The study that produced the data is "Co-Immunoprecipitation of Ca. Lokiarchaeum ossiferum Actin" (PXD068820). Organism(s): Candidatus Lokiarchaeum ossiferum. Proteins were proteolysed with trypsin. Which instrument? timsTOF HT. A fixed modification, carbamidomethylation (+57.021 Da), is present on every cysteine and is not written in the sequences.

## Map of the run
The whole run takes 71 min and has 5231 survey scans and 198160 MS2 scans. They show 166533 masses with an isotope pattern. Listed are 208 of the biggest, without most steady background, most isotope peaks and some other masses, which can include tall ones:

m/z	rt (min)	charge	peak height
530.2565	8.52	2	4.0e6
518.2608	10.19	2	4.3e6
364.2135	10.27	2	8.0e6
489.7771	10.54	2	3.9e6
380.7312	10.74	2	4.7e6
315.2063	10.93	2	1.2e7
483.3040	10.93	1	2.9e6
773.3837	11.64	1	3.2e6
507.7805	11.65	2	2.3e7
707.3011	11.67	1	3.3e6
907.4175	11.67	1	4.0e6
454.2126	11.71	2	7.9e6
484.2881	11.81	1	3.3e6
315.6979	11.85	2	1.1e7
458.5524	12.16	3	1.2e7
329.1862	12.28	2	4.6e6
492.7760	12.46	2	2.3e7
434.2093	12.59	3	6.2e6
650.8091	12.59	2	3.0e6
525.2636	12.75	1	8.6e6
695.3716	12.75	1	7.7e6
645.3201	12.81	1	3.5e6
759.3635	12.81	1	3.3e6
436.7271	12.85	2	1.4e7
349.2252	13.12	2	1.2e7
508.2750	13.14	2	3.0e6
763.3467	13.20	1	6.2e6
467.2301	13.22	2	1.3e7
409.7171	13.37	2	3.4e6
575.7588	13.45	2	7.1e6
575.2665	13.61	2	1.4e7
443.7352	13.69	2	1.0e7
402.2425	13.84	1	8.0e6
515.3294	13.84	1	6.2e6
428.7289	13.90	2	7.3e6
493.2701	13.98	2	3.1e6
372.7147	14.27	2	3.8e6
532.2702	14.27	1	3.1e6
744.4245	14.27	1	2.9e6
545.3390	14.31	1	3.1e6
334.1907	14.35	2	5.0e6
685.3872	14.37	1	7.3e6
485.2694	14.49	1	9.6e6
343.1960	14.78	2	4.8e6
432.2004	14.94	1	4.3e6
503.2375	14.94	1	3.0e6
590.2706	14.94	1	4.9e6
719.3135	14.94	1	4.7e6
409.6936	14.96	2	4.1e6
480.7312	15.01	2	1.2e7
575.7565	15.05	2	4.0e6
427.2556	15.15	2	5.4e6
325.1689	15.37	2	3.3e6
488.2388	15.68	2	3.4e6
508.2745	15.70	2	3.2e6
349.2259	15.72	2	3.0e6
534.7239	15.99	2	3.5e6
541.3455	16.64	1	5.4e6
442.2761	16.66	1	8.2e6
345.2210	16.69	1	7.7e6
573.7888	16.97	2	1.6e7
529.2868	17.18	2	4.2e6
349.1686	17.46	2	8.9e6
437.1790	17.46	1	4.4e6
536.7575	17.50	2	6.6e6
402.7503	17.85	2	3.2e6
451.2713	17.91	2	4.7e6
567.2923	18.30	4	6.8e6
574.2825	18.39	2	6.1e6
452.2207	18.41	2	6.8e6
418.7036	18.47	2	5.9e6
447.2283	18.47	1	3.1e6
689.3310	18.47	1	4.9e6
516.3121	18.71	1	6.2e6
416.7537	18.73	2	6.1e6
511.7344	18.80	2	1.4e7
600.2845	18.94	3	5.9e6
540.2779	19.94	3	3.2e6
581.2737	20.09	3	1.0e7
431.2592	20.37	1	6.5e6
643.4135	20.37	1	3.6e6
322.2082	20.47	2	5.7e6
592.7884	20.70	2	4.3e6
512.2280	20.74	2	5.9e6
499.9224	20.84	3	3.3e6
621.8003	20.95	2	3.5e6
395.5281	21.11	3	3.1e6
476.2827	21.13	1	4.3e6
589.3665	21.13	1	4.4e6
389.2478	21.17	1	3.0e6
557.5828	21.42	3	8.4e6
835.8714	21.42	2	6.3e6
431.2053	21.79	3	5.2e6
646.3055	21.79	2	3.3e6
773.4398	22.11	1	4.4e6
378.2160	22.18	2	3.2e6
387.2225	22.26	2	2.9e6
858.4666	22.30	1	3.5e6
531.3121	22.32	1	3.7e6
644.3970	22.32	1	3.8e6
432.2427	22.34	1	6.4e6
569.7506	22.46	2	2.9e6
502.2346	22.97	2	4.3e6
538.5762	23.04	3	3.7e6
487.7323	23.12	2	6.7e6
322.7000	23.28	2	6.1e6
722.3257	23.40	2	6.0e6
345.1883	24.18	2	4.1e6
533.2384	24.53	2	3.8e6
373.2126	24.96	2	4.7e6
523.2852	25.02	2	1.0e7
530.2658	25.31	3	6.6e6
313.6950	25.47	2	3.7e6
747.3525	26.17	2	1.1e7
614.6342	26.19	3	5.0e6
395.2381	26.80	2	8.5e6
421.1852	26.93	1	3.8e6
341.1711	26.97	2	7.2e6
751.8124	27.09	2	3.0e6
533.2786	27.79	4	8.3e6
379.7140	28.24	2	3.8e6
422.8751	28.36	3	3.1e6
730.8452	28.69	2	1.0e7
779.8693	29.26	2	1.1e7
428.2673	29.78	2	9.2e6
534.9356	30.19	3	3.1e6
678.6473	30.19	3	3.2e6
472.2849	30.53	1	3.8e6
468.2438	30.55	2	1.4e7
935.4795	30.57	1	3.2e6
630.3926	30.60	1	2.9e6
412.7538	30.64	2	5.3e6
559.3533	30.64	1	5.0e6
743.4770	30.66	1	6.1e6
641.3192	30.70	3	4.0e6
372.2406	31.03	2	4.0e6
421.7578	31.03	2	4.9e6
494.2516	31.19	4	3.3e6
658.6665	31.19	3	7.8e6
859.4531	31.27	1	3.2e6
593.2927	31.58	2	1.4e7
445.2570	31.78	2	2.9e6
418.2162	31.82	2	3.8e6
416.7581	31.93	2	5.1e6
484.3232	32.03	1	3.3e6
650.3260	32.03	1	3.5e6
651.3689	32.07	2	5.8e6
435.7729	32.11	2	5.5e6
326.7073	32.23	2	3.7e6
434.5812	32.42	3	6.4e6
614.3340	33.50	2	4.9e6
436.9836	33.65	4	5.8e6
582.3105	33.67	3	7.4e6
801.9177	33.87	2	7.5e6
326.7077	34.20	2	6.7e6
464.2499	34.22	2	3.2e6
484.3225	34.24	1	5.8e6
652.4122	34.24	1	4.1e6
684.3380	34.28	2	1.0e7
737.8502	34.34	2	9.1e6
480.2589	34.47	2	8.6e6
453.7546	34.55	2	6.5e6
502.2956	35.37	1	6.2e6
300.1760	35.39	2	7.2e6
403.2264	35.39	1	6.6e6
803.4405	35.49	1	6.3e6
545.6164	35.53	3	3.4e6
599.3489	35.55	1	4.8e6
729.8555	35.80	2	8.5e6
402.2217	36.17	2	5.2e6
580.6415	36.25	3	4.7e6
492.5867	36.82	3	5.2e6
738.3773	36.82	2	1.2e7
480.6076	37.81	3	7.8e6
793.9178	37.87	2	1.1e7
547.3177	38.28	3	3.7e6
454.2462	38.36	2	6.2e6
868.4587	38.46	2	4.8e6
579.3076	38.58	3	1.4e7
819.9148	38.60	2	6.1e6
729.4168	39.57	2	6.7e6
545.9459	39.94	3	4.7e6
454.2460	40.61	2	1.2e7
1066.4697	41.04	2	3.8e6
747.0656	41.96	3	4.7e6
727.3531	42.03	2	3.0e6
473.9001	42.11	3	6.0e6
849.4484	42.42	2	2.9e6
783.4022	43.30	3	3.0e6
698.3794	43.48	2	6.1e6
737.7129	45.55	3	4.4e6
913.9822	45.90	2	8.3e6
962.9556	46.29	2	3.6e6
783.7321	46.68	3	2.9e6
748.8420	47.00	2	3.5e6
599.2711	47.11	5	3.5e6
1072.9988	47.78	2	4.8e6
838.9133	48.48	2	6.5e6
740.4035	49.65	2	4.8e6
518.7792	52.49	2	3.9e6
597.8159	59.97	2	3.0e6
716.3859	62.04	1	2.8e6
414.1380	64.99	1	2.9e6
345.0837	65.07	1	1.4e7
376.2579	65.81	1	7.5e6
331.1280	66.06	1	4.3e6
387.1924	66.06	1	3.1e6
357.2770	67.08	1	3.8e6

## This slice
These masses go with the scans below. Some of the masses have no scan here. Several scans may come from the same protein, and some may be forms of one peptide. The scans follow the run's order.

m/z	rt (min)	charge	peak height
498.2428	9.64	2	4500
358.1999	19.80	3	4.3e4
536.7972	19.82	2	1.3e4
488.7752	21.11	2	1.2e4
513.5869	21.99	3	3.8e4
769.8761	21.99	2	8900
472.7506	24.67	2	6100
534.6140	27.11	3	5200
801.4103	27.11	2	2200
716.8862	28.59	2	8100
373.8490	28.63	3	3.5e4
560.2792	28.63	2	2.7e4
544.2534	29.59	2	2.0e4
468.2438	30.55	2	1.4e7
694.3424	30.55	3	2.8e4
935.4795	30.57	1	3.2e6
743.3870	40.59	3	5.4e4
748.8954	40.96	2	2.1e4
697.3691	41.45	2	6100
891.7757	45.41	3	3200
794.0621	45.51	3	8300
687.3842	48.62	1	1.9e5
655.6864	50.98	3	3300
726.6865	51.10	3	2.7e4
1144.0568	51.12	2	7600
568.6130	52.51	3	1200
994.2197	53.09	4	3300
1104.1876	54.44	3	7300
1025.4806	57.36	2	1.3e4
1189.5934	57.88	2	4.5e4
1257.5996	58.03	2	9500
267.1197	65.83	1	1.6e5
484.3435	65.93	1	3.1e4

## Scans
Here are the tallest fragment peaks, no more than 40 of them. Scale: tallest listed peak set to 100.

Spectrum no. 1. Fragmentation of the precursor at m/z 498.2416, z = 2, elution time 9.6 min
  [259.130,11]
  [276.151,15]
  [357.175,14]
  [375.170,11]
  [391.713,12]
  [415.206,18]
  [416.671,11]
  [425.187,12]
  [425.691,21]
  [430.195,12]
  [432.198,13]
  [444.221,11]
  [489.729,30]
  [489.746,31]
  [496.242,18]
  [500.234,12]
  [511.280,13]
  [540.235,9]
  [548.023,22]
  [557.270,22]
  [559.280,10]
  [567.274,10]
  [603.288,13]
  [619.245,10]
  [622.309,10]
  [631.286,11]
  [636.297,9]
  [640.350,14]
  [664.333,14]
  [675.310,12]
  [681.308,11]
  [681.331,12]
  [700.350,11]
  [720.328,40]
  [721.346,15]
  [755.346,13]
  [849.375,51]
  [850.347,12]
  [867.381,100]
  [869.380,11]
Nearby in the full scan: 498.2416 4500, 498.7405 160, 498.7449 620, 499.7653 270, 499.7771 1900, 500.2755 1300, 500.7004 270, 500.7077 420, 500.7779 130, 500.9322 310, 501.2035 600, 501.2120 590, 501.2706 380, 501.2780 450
Ranked matches:
1. KGENAGYEK | 99%
Source protein: CpXC domain-containing protein (NEF87_002473, A0ABY6HS58)
Annotated peaks: y8 = 867.381, b8 = 849.375, b7 = 720.328, prec-NH3++ = 489.729, b6 = 557.270, y8-NH3++ = 425.691, y4 = 496.242, y2 = 276.151, b8++ = 425.187, y8-NH3 = 850.347, y6 = 681.331, b8-NH3++ = 416.671, y2-NH3 = 259.130, y5 = 567.274, b6-NH3 = 540.235

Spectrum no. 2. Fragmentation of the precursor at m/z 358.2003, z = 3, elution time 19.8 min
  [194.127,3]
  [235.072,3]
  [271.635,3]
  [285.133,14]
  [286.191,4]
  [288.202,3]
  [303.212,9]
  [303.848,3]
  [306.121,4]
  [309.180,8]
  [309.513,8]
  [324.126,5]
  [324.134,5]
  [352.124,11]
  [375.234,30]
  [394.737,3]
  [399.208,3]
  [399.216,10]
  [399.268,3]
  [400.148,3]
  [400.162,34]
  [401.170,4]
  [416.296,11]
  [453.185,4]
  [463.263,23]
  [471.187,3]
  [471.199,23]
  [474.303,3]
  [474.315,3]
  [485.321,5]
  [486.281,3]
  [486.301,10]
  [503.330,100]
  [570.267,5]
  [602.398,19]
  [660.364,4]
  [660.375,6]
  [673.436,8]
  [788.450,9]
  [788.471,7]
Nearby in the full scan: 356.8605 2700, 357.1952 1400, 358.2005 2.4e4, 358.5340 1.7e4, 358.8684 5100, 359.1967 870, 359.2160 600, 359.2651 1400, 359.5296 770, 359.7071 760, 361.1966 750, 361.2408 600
Ranked matches:
1. FHDAVSIRK | 99%
Source protein: MobA-like NTP transferase domain-containing protein (NEF87_004220, A0ABY6HWM5)
Annotated peaks: y4 = 503.330, b3 = 400.162, y8++ = 463.263, b4 = 471.199, y5 = 602.398, b2 = 285.133, y3 = 416.296, y4-NH3 = 486.301, y2 = 303.212, y6 = 673.436, y8+++ isotope = 309.513, y8+++ = 309.180, y7 = 788.471, b5 = 570.267, y4-H2O = 485.321, b4-H2O = 453.185, y2-NH3 = 286.191, y3-NH3 = 399.268, y7++ = 394.737

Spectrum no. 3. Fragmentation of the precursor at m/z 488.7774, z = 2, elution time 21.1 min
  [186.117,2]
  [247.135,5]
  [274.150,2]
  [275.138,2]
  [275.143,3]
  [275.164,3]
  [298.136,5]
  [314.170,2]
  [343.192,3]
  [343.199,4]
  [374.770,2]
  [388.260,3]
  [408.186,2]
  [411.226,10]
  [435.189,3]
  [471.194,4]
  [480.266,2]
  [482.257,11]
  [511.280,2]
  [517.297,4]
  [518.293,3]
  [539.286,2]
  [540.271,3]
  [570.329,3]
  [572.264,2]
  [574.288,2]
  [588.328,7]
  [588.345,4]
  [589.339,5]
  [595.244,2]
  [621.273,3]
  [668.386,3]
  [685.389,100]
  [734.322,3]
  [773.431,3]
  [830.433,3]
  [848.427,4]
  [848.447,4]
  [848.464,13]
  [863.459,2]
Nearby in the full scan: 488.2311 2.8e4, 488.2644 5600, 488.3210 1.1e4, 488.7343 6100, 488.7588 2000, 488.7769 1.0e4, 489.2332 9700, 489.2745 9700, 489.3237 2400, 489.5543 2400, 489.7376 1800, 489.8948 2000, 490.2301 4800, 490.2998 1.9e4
Ranked matches:
1. KYPAELAGK | 99%
Source protein: GTPase (NEF87_004676, A0ABY6I0P9)
Annotated peaks: y7 = 685.389, int(PAELA) = 482.257, int(PAEL) = 411.226, y6 = 588.328, y5 = 517.297, y7++ = 343.199, y8 = 848.447, b7 = 773.431, y6-H2O = 570.329, y4 = 388.260, b8 = 830.433, y4-NH3++ = 186.117, int(PAELAG) = 539.286, b2-NH3 = 275.138, prec-NH3++ = 480.266, int(AEL) = 314.170, b2-H2O = 274.150, b5-NH3 = 572.264

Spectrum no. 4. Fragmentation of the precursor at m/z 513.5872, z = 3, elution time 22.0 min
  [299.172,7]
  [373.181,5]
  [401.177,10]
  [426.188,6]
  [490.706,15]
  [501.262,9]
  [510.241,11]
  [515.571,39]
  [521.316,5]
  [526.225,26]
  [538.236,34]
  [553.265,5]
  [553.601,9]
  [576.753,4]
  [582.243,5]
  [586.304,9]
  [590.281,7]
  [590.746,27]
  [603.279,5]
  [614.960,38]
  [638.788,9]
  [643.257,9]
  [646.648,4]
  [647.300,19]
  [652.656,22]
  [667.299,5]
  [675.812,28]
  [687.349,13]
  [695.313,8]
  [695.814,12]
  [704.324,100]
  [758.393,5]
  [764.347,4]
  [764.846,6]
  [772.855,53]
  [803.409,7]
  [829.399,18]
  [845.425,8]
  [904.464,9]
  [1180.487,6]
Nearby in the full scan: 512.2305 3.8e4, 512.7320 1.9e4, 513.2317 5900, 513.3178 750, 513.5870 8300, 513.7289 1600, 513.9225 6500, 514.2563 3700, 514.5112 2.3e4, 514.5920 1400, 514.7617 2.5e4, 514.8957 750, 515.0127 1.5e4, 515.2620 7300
Ranked matches:
1. RDEHPTDEAELVK | 99%
Source protein: MobA-like NTP transferase domain-containing protein (NEF87_004220, A0ABY6HWM5)
Annotated peaks: b4 = 538.236, b10++ = 590.746, b9++ = 526.225, b8++ = 490.706, a4 = 510.241, b3 = 401.177, int(PTDEAE) = 643.257, y8 = 904.464, y9++ = 501.262, y7 = 803.409, b10 = 1180.487, b7++ = 426.188, a3 = 373.181

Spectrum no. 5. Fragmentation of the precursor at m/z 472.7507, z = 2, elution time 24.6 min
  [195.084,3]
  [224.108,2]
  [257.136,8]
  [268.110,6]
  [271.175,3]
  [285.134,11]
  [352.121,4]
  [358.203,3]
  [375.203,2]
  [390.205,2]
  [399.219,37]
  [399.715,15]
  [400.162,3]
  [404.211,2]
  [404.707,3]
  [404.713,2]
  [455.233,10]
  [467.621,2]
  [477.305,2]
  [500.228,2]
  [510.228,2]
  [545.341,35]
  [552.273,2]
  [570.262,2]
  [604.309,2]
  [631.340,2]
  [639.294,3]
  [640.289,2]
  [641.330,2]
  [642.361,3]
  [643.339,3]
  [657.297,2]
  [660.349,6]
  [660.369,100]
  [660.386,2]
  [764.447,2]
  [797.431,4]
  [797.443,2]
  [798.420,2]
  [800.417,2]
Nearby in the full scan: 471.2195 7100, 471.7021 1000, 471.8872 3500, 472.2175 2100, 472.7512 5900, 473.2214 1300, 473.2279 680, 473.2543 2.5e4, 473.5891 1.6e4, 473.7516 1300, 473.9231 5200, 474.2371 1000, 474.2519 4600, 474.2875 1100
Against scan 2, this peptide measures about 128.09 Da lighter. Recurring here: that scan's b2, b3 and b5. Shifted by that mass, divided by the ion's charge: scan 2's y6 to 545.341 (y5 here), y7 to 660.369 (y6 here), y8++ to 399.219 (y7++ here).
Ranked matches:
1. FHDAVSIR | 99%
Source protein: MobA-like NTP transferase domain-containing protein (NEF87_004220, A0ABY6HWM5)
Annotated peaks: y6 = 660.369, y7++ = 399.219, y5 = 545.341, b2 = 285.134, a2 = 257.136, y7 = 797.431, y6-H2O = 642.361, y3-NH3 = 358.203, b6-H2O = 639.294, y2-NH3 = 271.175, b3 = 400.162, y6-NH3 = 643.339, b6 = 657.297, b5 = 570.262, y7-H2O++ = 390.205

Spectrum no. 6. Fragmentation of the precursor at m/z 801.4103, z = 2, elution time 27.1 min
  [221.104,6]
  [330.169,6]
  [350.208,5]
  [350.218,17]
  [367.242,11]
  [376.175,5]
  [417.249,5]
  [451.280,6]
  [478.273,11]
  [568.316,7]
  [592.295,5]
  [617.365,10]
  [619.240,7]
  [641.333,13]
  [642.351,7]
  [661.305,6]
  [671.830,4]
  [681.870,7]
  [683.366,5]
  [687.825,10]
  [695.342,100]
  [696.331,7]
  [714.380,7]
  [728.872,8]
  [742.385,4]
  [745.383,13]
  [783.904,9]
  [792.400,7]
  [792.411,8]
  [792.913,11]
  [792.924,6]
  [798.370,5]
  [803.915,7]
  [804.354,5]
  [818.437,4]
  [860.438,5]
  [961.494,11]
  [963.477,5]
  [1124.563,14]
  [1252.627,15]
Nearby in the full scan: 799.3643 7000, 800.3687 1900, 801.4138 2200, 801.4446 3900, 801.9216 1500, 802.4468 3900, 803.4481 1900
Ranked matches:
1. LVHQYTQDISGNVK | 99%
Source protein: HTH cro/C1-type domain-containing protein (NEF87_000566, A0ABY6HP25)
Annotated peaks: y12++ = 695.342, b3 = 350.218, y11 = 1252.627, y10 = 1124.563, b5 = 641.333, y9 = 961.494, prec-NH3++ = 792.913, b4 = 478.273, y6 = 617.365, prec-H2O++ = 792.411, y7-H2O = 714.380, y8 = 860.438, y4 = 417.249, b6 = 742.385

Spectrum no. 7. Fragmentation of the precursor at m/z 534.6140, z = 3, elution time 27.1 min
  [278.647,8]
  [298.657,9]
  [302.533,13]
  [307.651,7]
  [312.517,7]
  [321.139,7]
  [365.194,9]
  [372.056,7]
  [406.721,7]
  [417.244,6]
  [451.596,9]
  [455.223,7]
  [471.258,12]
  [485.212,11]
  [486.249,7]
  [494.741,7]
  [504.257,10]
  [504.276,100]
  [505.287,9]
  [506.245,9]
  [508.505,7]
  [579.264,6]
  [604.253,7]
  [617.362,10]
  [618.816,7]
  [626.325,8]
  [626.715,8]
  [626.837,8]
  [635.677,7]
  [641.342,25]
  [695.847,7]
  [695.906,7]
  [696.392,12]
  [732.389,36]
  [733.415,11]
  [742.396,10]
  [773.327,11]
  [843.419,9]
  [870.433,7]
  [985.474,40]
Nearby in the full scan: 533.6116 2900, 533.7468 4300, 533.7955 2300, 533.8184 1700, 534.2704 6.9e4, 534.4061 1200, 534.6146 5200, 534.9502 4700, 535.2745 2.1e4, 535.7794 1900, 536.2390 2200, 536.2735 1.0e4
The same neutral mass as scan 6, in a different charge state and at about the same time. The peaks in common include scan 6's b5, b6, y4 and y6.
Ranked matches:
1. LVHQYTQDISGNVK | 90%
Source protein: HTH cro/C1-type domain-containing protein (NEF87_000566, A0ABY6HP25)
Annotated peaks: y5 = 504.276, b8 = 985.474, y7 = 732.389, b5 = 641.342, b6 = 742.396, y6 = 617.362, int(VHQ) = 365.194, y8-NH3 = 843.419, y4 = 417.244

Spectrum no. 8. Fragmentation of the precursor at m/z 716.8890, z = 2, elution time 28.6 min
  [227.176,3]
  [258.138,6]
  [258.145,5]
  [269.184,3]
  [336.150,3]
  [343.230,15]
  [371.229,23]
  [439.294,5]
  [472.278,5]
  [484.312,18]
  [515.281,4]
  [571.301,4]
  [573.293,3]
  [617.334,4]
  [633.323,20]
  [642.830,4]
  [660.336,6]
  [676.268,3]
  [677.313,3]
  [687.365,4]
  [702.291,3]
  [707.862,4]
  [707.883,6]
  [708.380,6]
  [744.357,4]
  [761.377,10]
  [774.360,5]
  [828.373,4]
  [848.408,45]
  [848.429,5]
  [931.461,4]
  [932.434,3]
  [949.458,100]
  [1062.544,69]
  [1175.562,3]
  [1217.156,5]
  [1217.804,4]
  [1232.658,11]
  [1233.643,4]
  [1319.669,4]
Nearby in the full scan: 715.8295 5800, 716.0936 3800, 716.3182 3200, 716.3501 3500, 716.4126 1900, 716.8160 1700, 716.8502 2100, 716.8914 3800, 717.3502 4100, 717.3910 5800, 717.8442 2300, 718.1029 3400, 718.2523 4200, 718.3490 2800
Ranked matches:
1. ISGIITSQSQEAAK | 99%
Source protein: MPN domain-containing protein (NEF87_001341, A0ABY6HNG4)
Annotated peaks: y9 = 949.458, y10 = 1062.544, y8 = 848.408, b4 = 371.229, y6 = 633.323, b5 = 484.312, y12 = 1232.658, y7 = 761.377, prec-NH3++ = 708.380, prec-H2O++ = 707.883, y13++ = 660.336, b3 = 258.145, y13 = 1319.669, y7-NH3 = 744.357, y9-NH3 = 932.434, int(II) = 227.176

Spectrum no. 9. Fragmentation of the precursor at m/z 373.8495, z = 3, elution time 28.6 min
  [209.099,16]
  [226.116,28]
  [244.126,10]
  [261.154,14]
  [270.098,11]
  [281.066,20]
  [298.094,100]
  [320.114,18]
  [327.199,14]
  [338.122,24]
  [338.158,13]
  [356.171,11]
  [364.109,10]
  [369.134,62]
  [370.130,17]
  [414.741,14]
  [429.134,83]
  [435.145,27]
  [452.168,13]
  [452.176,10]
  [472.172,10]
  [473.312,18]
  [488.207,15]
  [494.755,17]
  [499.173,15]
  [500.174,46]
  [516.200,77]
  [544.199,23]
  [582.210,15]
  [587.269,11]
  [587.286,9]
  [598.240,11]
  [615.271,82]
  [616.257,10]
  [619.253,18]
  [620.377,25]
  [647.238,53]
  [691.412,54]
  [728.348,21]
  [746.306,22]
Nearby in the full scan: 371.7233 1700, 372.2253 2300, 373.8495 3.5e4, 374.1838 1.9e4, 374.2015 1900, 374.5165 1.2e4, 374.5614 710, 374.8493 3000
Ranked matches:
1. MCHAFVLNK | 99%
Source protein: GTPase (NEF87_004676, A0ABY6I0P9)
Annotated peaks: b3 = 429.134, int(CHAF) = 516.200, int(CHA) = 369.134, y6 = 691.412, b5 = 647.238, b4 = 500.174, y5 = 620.377, b6 = 746.306, y4 = 473.312, y8++ = 494.755, y2 = 261.154, y7++ = 414.741, int(VLN) = 327.199, int(HAF) = 356.171, y2-NH3 = 244.126

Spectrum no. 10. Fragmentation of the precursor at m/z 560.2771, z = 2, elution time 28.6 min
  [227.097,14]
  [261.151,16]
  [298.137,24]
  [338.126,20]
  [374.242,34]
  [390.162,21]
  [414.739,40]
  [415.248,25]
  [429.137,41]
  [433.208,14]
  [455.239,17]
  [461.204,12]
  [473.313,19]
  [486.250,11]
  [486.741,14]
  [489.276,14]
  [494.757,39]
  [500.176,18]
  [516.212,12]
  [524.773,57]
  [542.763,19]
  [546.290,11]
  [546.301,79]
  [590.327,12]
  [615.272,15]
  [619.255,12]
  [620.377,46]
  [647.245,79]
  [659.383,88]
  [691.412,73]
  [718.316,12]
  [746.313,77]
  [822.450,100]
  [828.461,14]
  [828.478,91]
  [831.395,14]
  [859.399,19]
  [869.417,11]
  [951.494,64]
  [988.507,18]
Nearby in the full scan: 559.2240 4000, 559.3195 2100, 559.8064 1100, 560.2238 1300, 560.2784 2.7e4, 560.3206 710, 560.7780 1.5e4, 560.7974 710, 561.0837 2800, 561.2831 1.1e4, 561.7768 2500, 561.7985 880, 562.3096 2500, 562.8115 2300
The same neutral mass as scan 9, in a different charge state and at about the same time. The peaks in common include that scan's b5, b6, y2, y4, y5, y6, y7++ and y8++.
Ranked matches:
1. MCHAFVLNK | 99%
Source protein: GTPase (NEF87_004676, A0ABY6I0P9)
Annotated peaks: y7 = 828.478, b5 = 647.245, b6 = 746.313, y6 = 691.412, y5 = 620.377, b3 = 429.137, y7++ = 414.739, y8++ = 494.757, y3 = 374.242, b7 = 859.399, y4 = 473.313, y8 = 988.507, b4 = 500.176, int(HAFV) = 455.239, y2 = 261.151, a6 = 718.316, y8-NH3++ = 486.250

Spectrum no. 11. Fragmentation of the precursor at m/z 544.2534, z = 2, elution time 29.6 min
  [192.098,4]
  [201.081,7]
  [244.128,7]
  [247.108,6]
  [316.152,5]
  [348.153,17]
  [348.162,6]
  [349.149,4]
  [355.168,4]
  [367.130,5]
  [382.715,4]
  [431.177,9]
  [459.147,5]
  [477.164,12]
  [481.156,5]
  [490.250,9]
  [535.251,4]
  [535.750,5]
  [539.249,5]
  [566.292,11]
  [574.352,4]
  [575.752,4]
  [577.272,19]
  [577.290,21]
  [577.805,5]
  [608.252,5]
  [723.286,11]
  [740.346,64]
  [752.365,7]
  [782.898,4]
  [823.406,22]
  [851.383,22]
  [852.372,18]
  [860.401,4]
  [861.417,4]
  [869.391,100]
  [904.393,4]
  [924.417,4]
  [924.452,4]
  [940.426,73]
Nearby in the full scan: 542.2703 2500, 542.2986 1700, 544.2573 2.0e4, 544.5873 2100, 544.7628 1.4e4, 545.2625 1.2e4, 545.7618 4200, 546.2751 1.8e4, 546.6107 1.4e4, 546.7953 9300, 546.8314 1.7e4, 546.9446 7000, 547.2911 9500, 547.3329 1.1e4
Ranked matches:
1. FAEYSDLDK | 99%
Source protein: GTPase (NEF87_004676, A0ABY6I0P9)
Annotated peaks: y7 = 869.391, y8 = 940.426, y6 = 740.346, y7-H2O = 851.383, y5 = 577.290, y7-NH3 = 852.372, b3 = 348.153, y4 = 490.250, int(SDLD) = 431.177, y2-H2O = 244.128, int(SDL) = 316.152, prec-H2O++ isotope = 535.750, prec-H2O++ = 535.251

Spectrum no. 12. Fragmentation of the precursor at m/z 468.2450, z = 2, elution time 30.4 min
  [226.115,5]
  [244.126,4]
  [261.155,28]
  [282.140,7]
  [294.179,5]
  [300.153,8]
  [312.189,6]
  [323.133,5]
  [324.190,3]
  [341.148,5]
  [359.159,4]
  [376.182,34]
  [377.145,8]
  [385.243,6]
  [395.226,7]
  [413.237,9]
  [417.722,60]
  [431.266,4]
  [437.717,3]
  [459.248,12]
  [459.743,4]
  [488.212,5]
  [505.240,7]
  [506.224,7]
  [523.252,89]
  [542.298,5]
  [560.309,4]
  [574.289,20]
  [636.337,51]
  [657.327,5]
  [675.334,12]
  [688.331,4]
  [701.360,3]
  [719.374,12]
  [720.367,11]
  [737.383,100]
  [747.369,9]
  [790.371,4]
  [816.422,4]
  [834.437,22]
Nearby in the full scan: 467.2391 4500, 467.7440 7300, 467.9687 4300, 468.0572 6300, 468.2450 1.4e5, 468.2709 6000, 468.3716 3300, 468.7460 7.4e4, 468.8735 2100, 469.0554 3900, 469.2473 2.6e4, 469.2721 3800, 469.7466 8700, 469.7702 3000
Ranked matches:
1. TIFDPSQK | 90%
Source protein: Tetratricopeptide repeat protein (NEF87_001930, A0ABY6HQ48)
Annotated peaks: y7++ = 417.722, y7 = 834.437, b5 = 574.289, y4 = 459.248, y7-H2O = 816.422

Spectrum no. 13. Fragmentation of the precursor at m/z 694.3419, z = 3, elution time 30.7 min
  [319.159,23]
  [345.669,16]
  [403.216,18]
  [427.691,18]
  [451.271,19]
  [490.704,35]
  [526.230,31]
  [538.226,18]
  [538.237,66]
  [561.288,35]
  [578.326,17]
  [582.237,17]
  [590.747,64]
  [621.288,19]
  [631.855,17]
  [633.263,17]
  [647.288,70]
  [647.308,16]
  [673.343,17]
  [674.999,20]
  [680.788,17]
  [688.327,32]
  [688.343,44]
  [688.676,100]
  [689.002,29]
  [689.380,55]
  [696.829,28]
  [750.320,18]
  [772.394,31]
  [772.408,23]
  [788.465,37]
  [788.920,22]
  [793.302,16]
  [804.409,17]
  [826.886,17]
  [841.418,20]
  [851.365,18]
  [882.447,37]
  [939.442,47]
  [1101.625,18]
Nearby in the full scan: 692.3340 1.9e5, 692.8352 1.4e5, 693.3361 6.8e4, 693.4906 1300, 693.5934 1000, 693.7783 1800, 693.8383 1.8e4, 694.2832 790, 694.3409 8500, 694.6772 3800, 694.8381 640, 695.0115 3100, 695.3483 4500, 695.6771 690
Compared with scan 4, the neutral mass is about 542.26 Da heavier. Shared peaks include scan 4's b4, b8++, b9++ and b10++. Moved by the same mass, divided by the ion's charge: scan 4's y9++ to 772.394 (y14++ here).
Ranked matches:
1. RDEHPTDEAELVKLEDGK | 99%
Source protein: MobA-like NTP transferase domain-containing protein (NEF87_004220, A0ABY6HWM5)
Annotated peaks: prec-NH3+++ = 688.676, b11++ = 647.288, b4 = 538.237, b10++ = 590.747, y6 = 689.380, b16++ = 939.442, prec-H2O+++ = 688.343, y7 = 788.465, y5 = 561.288, b8++ = 490.704, y14++ = 772.394, b9++ = 526.230, b12++ = 696.829, y3 = 319.159, y8++ = 451.271, b7 = 851.365, y10 = 1101.625, b10-NH3++ = 582.237, y12++ = 673.343

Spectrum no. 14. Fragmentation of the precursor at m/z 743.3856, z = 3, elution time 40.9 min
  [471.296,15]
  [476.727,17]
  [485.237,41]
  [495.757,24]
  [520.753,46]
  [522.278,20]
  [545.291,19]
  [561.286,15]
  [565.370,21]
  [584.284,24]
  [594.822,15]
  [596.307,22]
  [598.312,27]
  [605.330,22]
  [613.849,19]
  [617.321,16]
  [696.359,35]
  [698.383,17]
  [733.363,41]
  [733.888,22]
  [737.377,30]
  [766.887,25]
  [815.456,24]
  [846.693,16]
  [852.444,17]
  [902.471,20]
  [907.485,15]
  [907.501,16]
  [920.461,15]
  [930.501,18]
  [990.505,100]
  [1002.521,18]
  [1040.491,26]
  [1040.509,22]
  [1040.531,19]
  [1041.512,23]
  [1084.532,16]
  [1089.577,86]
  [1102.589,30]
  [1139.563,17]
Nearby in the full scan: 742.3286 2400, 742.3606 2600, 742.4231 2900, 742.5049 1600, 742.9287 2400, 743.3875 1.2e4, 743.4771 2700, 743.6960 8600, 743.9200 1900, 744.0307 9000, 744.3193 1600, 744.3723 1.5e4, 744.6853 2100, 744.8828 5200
Ranked matches:
1. HSGSTIITGDAVVGSIHASGSFK | 99%
Source protein: Polymer-forming cytoskeletal protein (NEF87_004211, A0ABY6HZB1)
Annotated peaks: y10 = 990.505, y11 = 1089.577, b11++ = 520.753, b10++ = 485.237, y7 = 733.363, b7 = 696.359, prec-H2O+++ = 737.377, y16++ = 766.887, y10++ = 495.757, b22++ = 1041.512, y6 = 596.307, b11 = 1040.509, y11++ = 545.291, y21++ = 1002.521, y19++ = 930.501, b12 = 1139.563, b18++ = 852.444, b12-H2O++ = 561.286, y12++ = 594.822

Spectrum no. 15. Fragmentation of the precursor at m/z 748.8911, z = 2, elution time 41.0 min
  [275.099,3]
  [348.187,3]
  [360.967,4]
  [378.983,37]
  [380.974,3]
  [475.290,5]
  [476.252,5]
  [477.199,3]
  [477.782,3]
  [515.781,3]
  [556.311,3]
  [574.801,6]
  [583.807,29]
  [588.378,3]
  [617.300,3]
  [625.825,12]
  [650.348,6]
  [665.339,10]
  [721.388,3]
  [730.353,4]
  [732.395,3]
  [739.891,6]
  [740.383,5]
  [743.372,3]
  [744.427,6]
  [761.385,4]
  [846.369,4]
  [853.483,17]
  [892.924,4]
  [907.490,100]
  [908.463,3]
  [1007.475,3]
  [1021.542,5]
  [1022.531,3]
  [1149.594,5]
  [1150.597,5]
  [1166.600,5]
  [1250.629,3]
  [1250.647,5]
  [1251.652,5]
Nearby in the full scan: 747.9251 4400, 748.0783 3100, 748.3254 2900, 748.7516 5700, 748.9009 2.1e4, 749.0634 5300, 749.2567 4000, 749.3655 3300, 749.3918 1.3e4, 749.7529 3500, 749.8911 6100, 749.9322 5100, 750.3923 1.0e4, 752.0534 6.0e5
Ranked matches:
1. FVTQNYQEILNK | 90%
Source protein: Peptidase M20 dimerisation domain-containing protein (NEF87_000640, A0ABY6HLH0)
Annotated peaks: y7 = 907.490, y10++ = 625.825, y6 = 744.427, prec-H2O++ = 739.891, prec-NH3++ = 740.383, b4 = 476.252, y9 isotope = 1150.597, y9 = 1149.594, y8 = 1021.542

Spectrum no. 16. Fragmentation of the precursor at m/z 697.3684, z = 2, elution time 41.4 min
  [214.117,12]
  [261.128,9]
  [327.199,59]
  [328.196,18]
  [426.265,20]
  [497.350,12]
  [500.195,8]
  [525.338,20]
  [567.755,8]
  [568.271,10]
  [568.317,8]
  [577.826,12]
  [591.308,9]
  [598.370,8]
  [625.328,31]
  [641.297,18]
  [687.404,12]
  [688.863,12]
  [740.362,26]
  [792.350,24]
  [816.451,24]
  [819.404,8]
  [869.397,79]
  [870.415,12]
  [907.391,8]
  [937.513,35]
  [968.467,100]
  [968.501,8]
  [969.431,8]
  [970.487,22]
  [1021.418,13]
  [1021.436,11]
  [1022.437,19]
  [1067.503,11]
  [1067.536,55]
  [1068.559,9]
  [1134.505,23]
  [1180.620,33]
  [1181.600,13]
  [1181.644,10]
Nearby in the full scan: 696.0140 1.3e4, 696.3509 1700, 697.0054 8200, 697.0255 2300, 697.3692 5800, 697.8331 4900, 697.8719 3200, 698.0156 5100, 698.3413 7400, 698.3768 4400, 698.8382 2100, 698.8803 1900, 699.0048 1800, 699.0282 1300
Ranked matches:
1. NVLVVEDGPTLTH | 99%
Source protein: GTPase (NEF87_004676, A0ABY6I0P9)
Annotated peaks: y9 = 968.467, y8 = 869.397, b3 = 327.199, y10 = 1067.536, y11 = 1180.620, y6 = 625.328, y7 = 740.362, b4 = 426.265, b5 = 525.338, prec-NH3++ = 688.863, b2 = 214.117

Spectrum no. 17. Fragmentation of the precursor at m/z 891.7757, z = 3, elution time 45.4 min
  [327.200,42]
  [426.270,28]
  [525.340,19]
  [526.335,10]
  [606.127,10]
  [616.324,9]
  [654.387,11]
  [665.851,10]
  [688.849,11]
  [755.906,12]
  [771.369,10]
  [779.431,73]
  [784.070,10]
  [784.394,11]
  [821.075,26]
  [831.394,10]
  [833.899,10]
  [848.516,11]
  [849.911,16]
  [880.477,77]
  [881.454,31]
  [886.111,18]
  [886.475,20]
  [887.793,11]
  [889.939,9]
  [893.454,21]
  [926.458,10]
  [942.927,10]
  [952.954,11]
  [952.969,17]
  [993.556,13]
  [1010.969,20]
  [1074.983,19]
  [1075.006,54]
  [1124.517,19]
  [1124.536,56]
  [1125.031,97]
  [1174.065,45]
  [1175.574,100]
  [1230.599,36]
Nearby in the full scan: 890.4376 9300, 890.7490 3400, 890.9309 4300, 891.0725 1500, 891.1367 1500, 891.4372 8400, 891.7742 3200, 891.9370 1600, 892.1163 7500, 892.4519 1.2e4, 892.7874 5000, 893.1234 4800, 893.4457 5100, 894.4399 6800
Ranked matches:
1. NVLVVEDGPTLTHGNM(ox)AYGAGMIAAR | 35%
2. NVLVVEDGPTLTHGNMAYGAGM(ox)IAAR | 25%
Positional isomers that this scan does not fully resolve.
Source protein: GTPase (NEF87_004676, A0ABY6I0P9), if the peptide is right
Annotated peaks, taking the likeliest candidate: y22++ isotope = 1125.031, y22++ = 1124.536, y23++ = 1174.065, b3 = 327.200, y24++ = 1230.599, b4 = 426.270, b5 = 525.340, y21++ = 1074.983, prec-NH3+++ = 886.111, b6 = 654.387, y19++ = 952.954

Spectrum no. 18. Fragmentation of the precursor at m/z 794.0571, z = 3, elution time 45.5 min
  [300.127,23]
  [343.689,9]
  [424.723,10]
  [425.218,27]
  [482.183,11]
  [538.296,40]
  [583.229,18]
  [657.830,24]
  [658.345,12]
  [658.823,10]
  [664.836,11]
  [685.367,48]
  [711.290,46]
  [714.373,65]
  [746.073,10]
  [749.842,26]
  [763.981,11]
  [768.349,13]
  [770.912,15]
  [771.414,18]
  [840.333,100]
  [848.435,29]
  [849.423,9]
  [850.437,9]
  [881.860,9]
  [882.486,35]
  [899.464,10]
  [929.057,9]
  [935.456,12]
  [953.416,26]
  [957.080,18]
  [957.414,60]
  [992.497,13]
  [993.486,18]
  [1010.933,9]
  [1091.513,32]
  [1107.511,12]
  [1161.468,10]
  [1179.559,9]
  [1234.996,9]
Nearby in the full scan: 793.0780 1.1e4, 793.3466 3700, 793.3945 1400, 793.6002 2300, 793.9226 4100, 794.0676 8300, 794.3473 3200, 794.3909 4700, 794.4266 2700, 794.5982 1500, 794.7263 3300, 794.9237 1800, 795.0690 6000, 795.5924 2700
Ranked matches:
1. VVAVREPMPYGDLIEQTCM(ox)R | 90%
Source protein: GTPase (NEF87_004676, A0ABY6I0P9)
Annotated peaks: y6 = 840.333, b13++ = 714.373, y5 = 711.290, b8 = 882.486, y18++ = 1091.513, y7 = 953.416, y12++ = 749.842, b12++ = 657.830, b14++ isotope = 771.414, y4 = 583.229, b14++ = 770.912, y3 = 482.183, b16++ = 899.464

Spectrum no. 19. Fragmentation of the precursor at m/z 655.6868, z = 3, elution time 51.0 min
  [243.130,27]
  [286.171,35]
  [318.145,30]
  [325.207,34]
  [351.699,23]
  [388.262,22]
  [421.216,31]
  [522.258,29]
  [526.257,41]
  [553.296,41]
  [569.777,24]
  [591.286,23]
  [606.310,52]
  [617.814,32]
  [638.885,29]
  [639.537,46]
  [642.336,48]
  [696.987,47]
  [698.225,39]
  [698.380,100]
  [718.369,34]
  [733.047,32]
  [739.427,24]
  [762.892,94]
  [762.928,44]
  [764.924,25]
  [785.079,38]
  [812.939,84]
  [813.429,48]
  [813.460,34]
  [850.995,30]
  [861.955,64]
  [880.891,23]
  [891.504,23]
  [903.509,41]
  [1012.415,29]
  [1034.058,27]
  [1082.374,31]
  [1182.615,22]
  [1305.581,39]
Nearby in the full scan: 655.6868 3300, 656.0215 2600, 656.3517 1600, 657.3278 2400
Ranked matches:
1. EIVVEAIHAGLECGVIGAK | 90%
Source protein: Peptidase M20 dimerisation domain-containing protein (NEF87_000640, A0ABY6HLH0)
Annotated peaks: y14++ = 698.380, y15++ = 762.892, y17++ = 861.955, y12++ = 606.310, b2 = 243.130, b8 = 891.504, y4 = 388.262

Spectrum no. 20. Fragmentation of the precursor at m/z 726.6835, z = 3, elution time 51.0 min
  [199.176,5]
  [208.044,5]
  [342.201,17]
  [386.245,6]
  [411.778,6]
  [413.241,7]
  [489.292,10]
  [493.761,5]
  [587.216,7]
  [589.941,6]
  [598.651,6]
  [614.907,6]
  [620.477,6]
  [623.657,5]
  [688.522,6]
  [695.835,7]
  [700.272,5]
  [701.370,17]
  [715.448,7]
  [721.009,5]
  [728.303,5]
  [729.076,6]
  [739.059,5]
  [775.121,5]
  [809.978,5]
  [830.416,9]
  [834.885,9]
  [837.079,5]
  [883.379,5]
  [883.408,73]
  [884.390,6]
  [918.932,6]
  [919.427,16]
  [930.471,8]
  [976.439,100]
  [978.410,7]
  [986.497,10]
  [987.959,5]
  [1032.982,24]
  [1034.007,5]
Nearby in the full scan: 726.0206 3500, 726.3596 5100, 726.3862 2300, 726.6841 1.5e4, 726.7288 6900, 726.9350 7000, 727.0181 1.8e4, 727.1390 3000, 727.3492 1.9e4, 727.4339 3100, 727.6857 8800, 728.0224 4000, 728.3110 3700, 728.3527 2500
Ranked matches:
1. ILDAPYDMCIGVEPDWRK | 99%
Source protein: MobA-like NTP transferase domain-containing protein (NEF87_004220, A0ABY6HWM5)
Annotated peaks: y16++ = 976.439, y14++ = 883.408, y17++ = 1032.982, y5 = 701.370, b3 = 342.201, b8 = 919.427, y3 = 489.292, y8 = 986.497, y13++ = 834.885, y6 = 830.416, b4 = 413.241, y11++ = 695.835, y15++ = 918.932, prec-NH3+++ = 721.009, y8++ = 493.761

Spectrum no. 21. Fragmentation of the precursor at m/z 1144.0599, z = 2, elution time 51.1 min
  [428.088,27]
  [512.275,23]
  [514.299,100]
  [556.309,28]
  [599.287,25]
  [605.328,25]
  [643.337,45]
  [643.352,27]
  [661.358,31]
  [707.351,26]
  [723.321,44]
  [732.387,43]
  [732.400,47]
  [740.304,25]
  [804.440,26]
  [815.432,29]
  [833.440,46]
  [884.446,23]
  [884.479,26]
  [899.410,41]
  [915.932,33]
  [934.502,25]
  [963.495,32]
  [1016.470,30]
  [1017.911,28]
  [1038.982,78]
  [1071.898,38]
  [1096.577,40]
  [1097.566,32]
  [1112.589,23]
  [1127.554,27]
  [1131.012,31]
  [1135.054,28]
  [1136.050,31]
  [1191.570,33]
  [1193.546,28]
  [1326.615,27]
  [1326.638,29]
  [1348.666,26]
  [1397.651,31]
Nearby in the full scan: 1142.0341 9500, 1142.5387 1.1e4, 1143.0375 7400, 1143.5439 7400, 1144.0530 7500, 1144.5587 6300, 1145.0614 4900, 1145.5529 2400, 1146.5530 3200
Ranked matches:
1. VIFGSDITGADDPDLQEPELR | 90%
Source protein: Peroxyureidoacrylate/ureidoacrylate amidohydrolase RutB (NEF87_000530, A0ABY6HL59)
Annotated peaks: y4 = 514.299, b8 = 833.440, y5 = 643.337, b7 = 732.387, y9 = 1096.577, b12 = 1191.570, y12 = 1397.651, b8-H2O = 815.432, prec-H2O++ = 1135.054, y11 = 1326.615, y7 = 884.479

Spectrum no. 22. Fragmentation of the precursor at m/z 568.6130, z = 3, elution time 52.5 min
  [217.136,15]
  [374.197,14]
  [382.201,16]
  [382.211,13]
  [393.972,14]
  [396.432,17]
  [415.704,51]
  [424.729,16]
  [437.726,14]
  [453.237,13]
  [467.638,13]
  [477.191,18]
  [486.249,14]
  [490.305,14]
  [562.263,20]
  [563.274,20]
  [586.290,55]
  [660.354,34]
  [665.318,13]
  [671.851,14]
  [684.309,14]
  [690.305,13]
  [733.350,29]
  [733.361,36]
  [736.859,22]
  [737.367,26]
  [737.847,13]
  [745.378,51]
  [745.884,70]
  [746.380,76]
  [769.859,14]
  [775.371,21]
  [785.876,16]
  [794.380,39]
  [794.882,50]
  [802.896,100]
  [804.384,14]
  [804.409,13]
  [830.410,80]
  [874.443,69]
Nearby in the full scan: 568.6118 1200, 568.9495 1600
Ranked matches:
1. VDFRLDQPFYFEK | 99%
Source protein: THIF-type NAD/FAD binding fold domain-containing protein (NEF87_003305, A0ABY6HU23)
Annotated peaks: y12++ = 802.896, y6 = 830.410, b6 = 746.380, y11++ isotope = 745.884, b7 = 874.443, y4 = 586.290, y6++ = 415.704, y11++ = 745.378, y12-NH3++ isotope = 794.882, y12-NH3++ = 794.380, y5 = 733.361, y11-NH3++ isotope = 737.367, y11-NH3++ = 736.859, b7++ = 437.726, int(PFYFE) = 684.309, b8++ = 486.249, y10++ = 671.851

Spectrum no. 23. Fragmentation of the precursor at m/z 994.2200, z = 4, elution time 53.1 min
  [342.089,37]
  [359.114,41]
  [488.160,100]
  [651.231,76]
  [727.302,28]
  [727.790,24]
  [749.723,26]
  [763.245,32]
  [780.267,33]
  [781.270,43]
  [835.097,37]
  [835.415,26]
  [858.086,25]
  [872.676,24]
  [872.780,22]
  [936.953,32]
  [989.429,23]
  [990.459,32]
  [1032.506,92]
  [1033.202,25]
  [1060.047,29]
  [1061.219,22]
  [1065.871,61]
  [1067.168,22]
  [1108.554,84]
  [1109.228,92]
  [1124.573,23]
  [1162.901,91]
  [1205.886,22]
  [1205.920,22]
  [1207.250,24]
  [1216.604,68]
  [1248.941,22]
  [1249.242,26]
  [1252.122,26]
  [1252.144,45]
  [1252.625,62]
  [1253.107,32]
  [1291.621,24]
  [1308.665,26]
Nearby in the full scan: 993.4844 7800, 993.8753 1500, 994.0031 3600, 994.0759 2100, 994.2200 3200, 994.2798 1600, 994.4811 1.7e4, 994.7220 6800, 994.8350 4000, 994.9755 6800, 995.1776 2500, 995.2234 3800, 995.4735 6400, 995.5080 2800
Ranked matches:
1. DNEEYEVCAFTIAGEQNVGTLEEQDRKYPAELAGK | 90%
Source protein: GTPase (NEF87_004676, A0ABY6I0P9)
Annotated peaks: b4 = 488.160, y28+++ = 1032.506, y31+++ = 1162.901, y30+++ = 1108.554, b5 = 651.231, y22++ = 1216.604, y23++ isotope = 1252.625, b3 = 359.114, b3-NH3 = 342.089, y23+++ = 835.097, b6 = 780.267, y33++++ = 936.953, b6-NH3 = 763.245, y23++ = 1252.122, y24++ = 1308.665, y32+++ = 1205.920, y24+++ = 872.780, y33+++ = 1248.941

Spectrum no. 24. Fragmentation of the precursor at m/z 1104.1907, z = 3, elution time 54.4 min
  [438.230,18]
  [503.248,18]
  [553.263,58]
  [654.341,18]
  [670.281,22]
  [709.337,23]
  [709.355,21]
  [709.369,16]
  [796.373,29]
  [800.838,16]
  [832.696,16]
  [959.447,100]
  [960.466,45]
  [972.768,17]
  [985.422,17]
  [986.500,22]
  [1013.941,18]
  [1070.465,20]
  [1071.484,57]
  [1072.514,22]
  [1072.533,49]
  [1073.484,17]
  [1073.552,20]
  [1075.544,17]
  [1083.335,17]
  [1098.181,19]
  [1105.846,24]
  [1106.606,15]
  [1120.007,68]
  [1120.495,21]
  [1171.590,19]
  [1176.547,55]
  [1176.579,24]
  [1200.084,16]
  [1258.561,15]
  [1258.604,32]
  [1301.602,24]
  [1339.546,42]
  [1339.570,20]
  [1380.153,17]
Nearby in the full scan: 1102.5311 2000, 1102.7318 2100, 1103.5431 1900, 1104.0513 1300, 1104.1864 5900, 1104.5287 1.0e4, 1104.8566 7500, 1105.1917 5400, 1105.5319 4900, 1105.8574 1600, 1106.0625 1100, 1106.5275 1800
Ranked matches:
1. CTIEEREEYEPYIEQGLVIYSGVDYQK | 90%
Source protein: GTPase (NEF87_004676, A0ABY6I0P9)
Annotated peaks: y8 = 959.447, b18++ = 1120.007, y4 = 553.263, b19++ = 1176.547, y9 = 1072.533, b10 = 1339.546, y7 = 796.373, b21++ = 1301.602, y17++ = 986.500, b10++ = 670.281, y6 = 709.355, b17++ = 1070.465, y10 = 1171.590, prec-H2O+++ = 1098.181, int(EPYI) = 503.248, y3 = 438.230, b16++ = 1013.941, b15++ = 985.422

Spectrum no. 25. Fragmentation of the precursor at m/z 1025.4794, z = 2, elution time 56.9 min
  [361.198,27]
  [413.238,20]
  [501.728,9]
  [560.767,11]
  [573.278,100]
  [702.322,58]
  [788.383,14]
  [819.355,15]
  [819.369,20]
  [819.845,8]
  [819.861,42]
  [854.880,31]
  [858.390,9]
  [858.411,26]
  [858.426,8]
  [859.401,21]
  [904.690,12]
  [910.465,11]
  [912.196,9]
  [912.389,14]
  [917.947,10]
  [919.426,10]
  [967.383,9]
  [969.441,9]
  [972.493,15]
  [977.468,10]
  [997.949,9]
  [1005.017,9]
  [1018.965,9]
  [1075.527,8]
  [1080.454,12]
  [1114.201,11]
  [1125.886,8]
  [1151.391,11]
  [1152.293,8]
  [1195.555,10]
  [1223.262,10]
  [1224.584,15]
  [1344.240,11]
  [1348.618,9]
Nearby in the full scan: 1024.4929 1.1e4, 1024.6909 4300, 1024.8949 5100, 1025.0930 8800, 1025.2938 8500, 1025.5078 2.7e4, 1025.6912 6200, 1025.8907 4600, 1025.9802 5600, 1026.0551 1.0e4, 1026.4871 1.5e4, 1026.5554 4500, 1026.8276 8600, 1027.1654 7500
Against scan 20, the neutral mass is about 128.08 Da lighter. The peaks in common include scan 20's b4 and b8. Shifted by that mass, divided by the ion's charge: that scan's y3 to 361.198 (y2 here), y5 to 573.278 (y4 here), y6 to 702.322 (y5 here), y8 to 858.411 (y7 here), y14++ to 819.355 (y13++ here).
Ranked matches:
1. ILDAPYDMCIGVEPDWR | 99%
Source protein: MobA-like NTP transferase domain-containing protein (NEF87_004220, A0ABY6HWM5)
Annotated peaks: y4 = 573.278, y5 = 702.322, y14++ = 854.880, y2 = 361.198, y7 = 858.411, b4 = 413.238, y13++ = 819.355, y15++ = 912.389, b7 = 788.383, b8 = 919.426, b12 = 1348.618

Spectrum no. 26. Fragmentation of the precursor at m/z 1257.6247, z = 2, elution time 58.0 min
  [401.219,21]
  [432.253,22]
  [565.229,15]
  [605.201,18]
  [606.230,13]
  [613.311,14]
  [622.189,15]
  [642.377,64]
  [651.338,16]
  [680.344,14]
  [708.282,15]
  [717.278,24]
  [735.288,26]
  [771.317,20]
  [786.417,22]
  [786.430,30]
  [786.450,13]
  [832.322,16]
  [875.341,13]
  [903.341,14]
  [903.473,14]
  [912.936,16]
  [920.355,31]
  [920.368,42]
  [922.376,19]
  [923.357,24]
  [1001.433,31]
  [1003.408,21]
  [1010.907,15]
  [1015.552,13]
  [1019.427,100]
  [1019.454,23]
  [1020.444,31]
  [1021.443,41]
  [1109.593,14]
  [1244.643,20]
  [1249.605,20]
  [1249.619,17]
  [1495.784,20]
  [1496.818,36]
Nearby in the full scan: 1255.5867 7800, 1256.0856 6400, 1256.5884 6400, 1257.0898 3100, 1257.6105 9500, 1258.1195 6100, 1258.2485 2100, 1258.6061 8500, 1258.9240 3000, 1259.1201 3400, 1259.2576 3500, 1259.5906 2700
Ranked matches:
1. DM(ox)EETINAVPADVVIDGSPIDLGK | 90%
Source protein: GTPase (NEF87_004676, A0ABY6I0P9)
Annotated peaks: b9 = 1019.427, y6 = 642.377, b8 = 920.368, b9-H2O = 1001.433, y8 = 786.430, b6 = 735.288, b6-H2O = 717.278, y4 = 432.253, y15 = 1495.784, b5 = 622.189, b8-NH3 = 903.341

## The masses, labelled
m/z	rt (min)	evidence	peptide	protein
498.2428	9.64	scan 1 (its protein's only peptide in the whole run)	KGENAGYEK	CpXC domain-containing protein (A0ABY6HS58) (rests on one peptide)
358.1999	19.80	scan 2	FHDAVSIRK	MobA-like NTP transferase domain-containing protein (A0ABY6HWM5)
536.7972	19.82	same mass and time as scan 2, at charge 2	FHDAVSIRK	MobA-like NTP transferase domain-containing protein (A0ABY6HWM5)
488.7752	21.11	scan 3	KYPAELAGK	GTPase (A0ABY6I0P9)
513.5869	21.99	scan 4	RDEHPTDEAELVK	MobA-like NTP transferase domain-containing protein (A0ABY6HWM5)
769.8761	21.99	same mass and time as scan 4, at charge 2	RDEHPTDEAELVK	MobA-like NTP transferase domain-containing protein (A0ABY6HWM5)
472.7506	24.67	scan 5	FHDAVSIR	MobA-like NTP transferase domain-containing protein (A0ABY6HWM5)
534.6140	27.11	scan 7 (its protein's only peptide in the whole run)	LVHQYTQDISGNVK	HTH cro/C1-type domain-containing protein (A0ABY6HP25) (rests on one peptide)
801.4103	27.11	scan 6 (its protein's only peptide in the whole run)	LVHQYTQDISGNVK	HTH cro/C1-type domain-containing protein (A0ABY6HP25) (rests on one peptide)
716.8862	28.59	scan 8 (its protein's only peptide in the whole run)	ISGIITSQSQEAAK	MPN domain-containing protein (A0ABY6HNG4) (rests on one peptide)
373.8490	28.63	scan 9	MCHAFVLNK	GTPase (A0ABY6I0P9)
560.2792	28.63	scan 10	MCHAFVLNK	GTPase (A0ABY6I0P9)
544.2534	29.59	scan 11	FAEYSDLDK	GTPase (A0ABY6I0P9)
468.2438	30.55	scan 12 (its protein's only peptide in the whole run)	TIFDPSQK	Tetratricopeptide repeat protein (A0ABY6HQ48) (rests on one peptide)
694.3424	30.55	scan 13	RDEHPTDEAELVKLEDGK	MobA-like NTP transferase domain-containing protein (A0ABY6HWM5)
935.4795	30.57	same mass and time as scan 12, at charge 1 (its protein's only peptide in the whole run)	TIFDPSQK	Tetratricopeptide repeat protein (A0ABY6HQ48) (rests on one peptide)
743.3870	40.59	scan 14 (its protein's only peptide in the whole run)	HSGSTIITGDAVVGSIHASGSFK	Polymer-forming cytoskeletal protein (A0ABY6HZB1) (rests on one peptide)
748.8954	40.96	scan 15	FVTQNYQEILNK	Peptidase M20 dimerisation domain-containing protein (A0ABY6HLH0)
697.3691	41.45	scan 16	NVLVVEDGPTLTH	GTPase (A0ABY6I0P9)
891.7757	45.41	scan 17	NVLVVEDGPTLTHGNM(ox)AYGAGMIAAR (only a guess)	GTPase (A0ABY6I0P9), if the peptide is right
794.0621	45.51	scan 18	VVAVREPMPYGDLIEQTCM(ox)R	GTPase (A0ABY6I0P9)
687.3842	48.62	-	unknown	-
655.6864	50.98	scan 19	EIVVEAIHAGLECGVIGAK	Peptidase M20 dimerisation domain-containing protein (A0ABY6HLH0)
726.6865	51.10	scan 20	ILDAPYDMCIGVEPDWRK	MobA-like NTP transferase domain-containing protein (A0ABY6HWM5)
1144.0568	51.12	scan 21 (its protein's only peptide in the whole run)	VIFGSDITGADDPDLQEPELR	Peroxyureidoacrylate/ureidoacrylate amidohydrolase RutB (A0ABY6HL59) (rests on one peptide)
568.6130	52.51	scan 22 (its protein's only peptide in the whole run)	VDFRLDQPFYFEK	THIF-type NAD/FAD binding fold domain-containing protein (A0ABY6HU23) (rests on one peptide)
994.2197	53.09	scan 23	DNEEYEVCAFTIAGEQNVGTLEEQDRKYPAELAGK	GTPase (A0ABY6I0P9)
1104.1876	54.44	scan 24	CTIEEREEYEPYIEQGLVIYSGVDYQK	GTPase (A0ABY6I0P9)
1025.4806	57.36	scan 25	ILDAPYDMCIGVEPDWR	MobA-like NTP transferase domain-containing protein (A0ABY6HWM5)
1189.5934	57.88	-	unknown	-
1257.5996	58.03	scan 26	DM(ox)EETINAVPADVVIDGSPIDLGK	GTPase (A0ABY6I0P9)
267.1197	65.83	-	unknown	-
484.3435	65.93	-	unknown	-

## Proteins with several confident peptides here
- Scans 2, 4, 5, 13, 20 and 25: 6 peptides of MobA-like NTP transferase domain-containing protein (NEF87_004220, A0ABY6HWM5). These scans cover residues 177-194, 199-216 and 268-276 of its 323 residues.
- Scans 3, 9, 10, 11, 16, 18, 23, 24 and 26: 8 peptides of GTPase (NEF87_004676, A0ABY6I0P9). These scans cover residues 26-60, 158-186, 189-215, 268-276, 322-334 and 390-413 of its 450 residues. Scan 17 may belong here too.
- Scans 15 and 19: 2 peptides of Peptidase M20 dimerisation domain-containing protein (NEF87_000640, A0ABY6HLH0). These scans cover residues 426-456 of its 502 residues.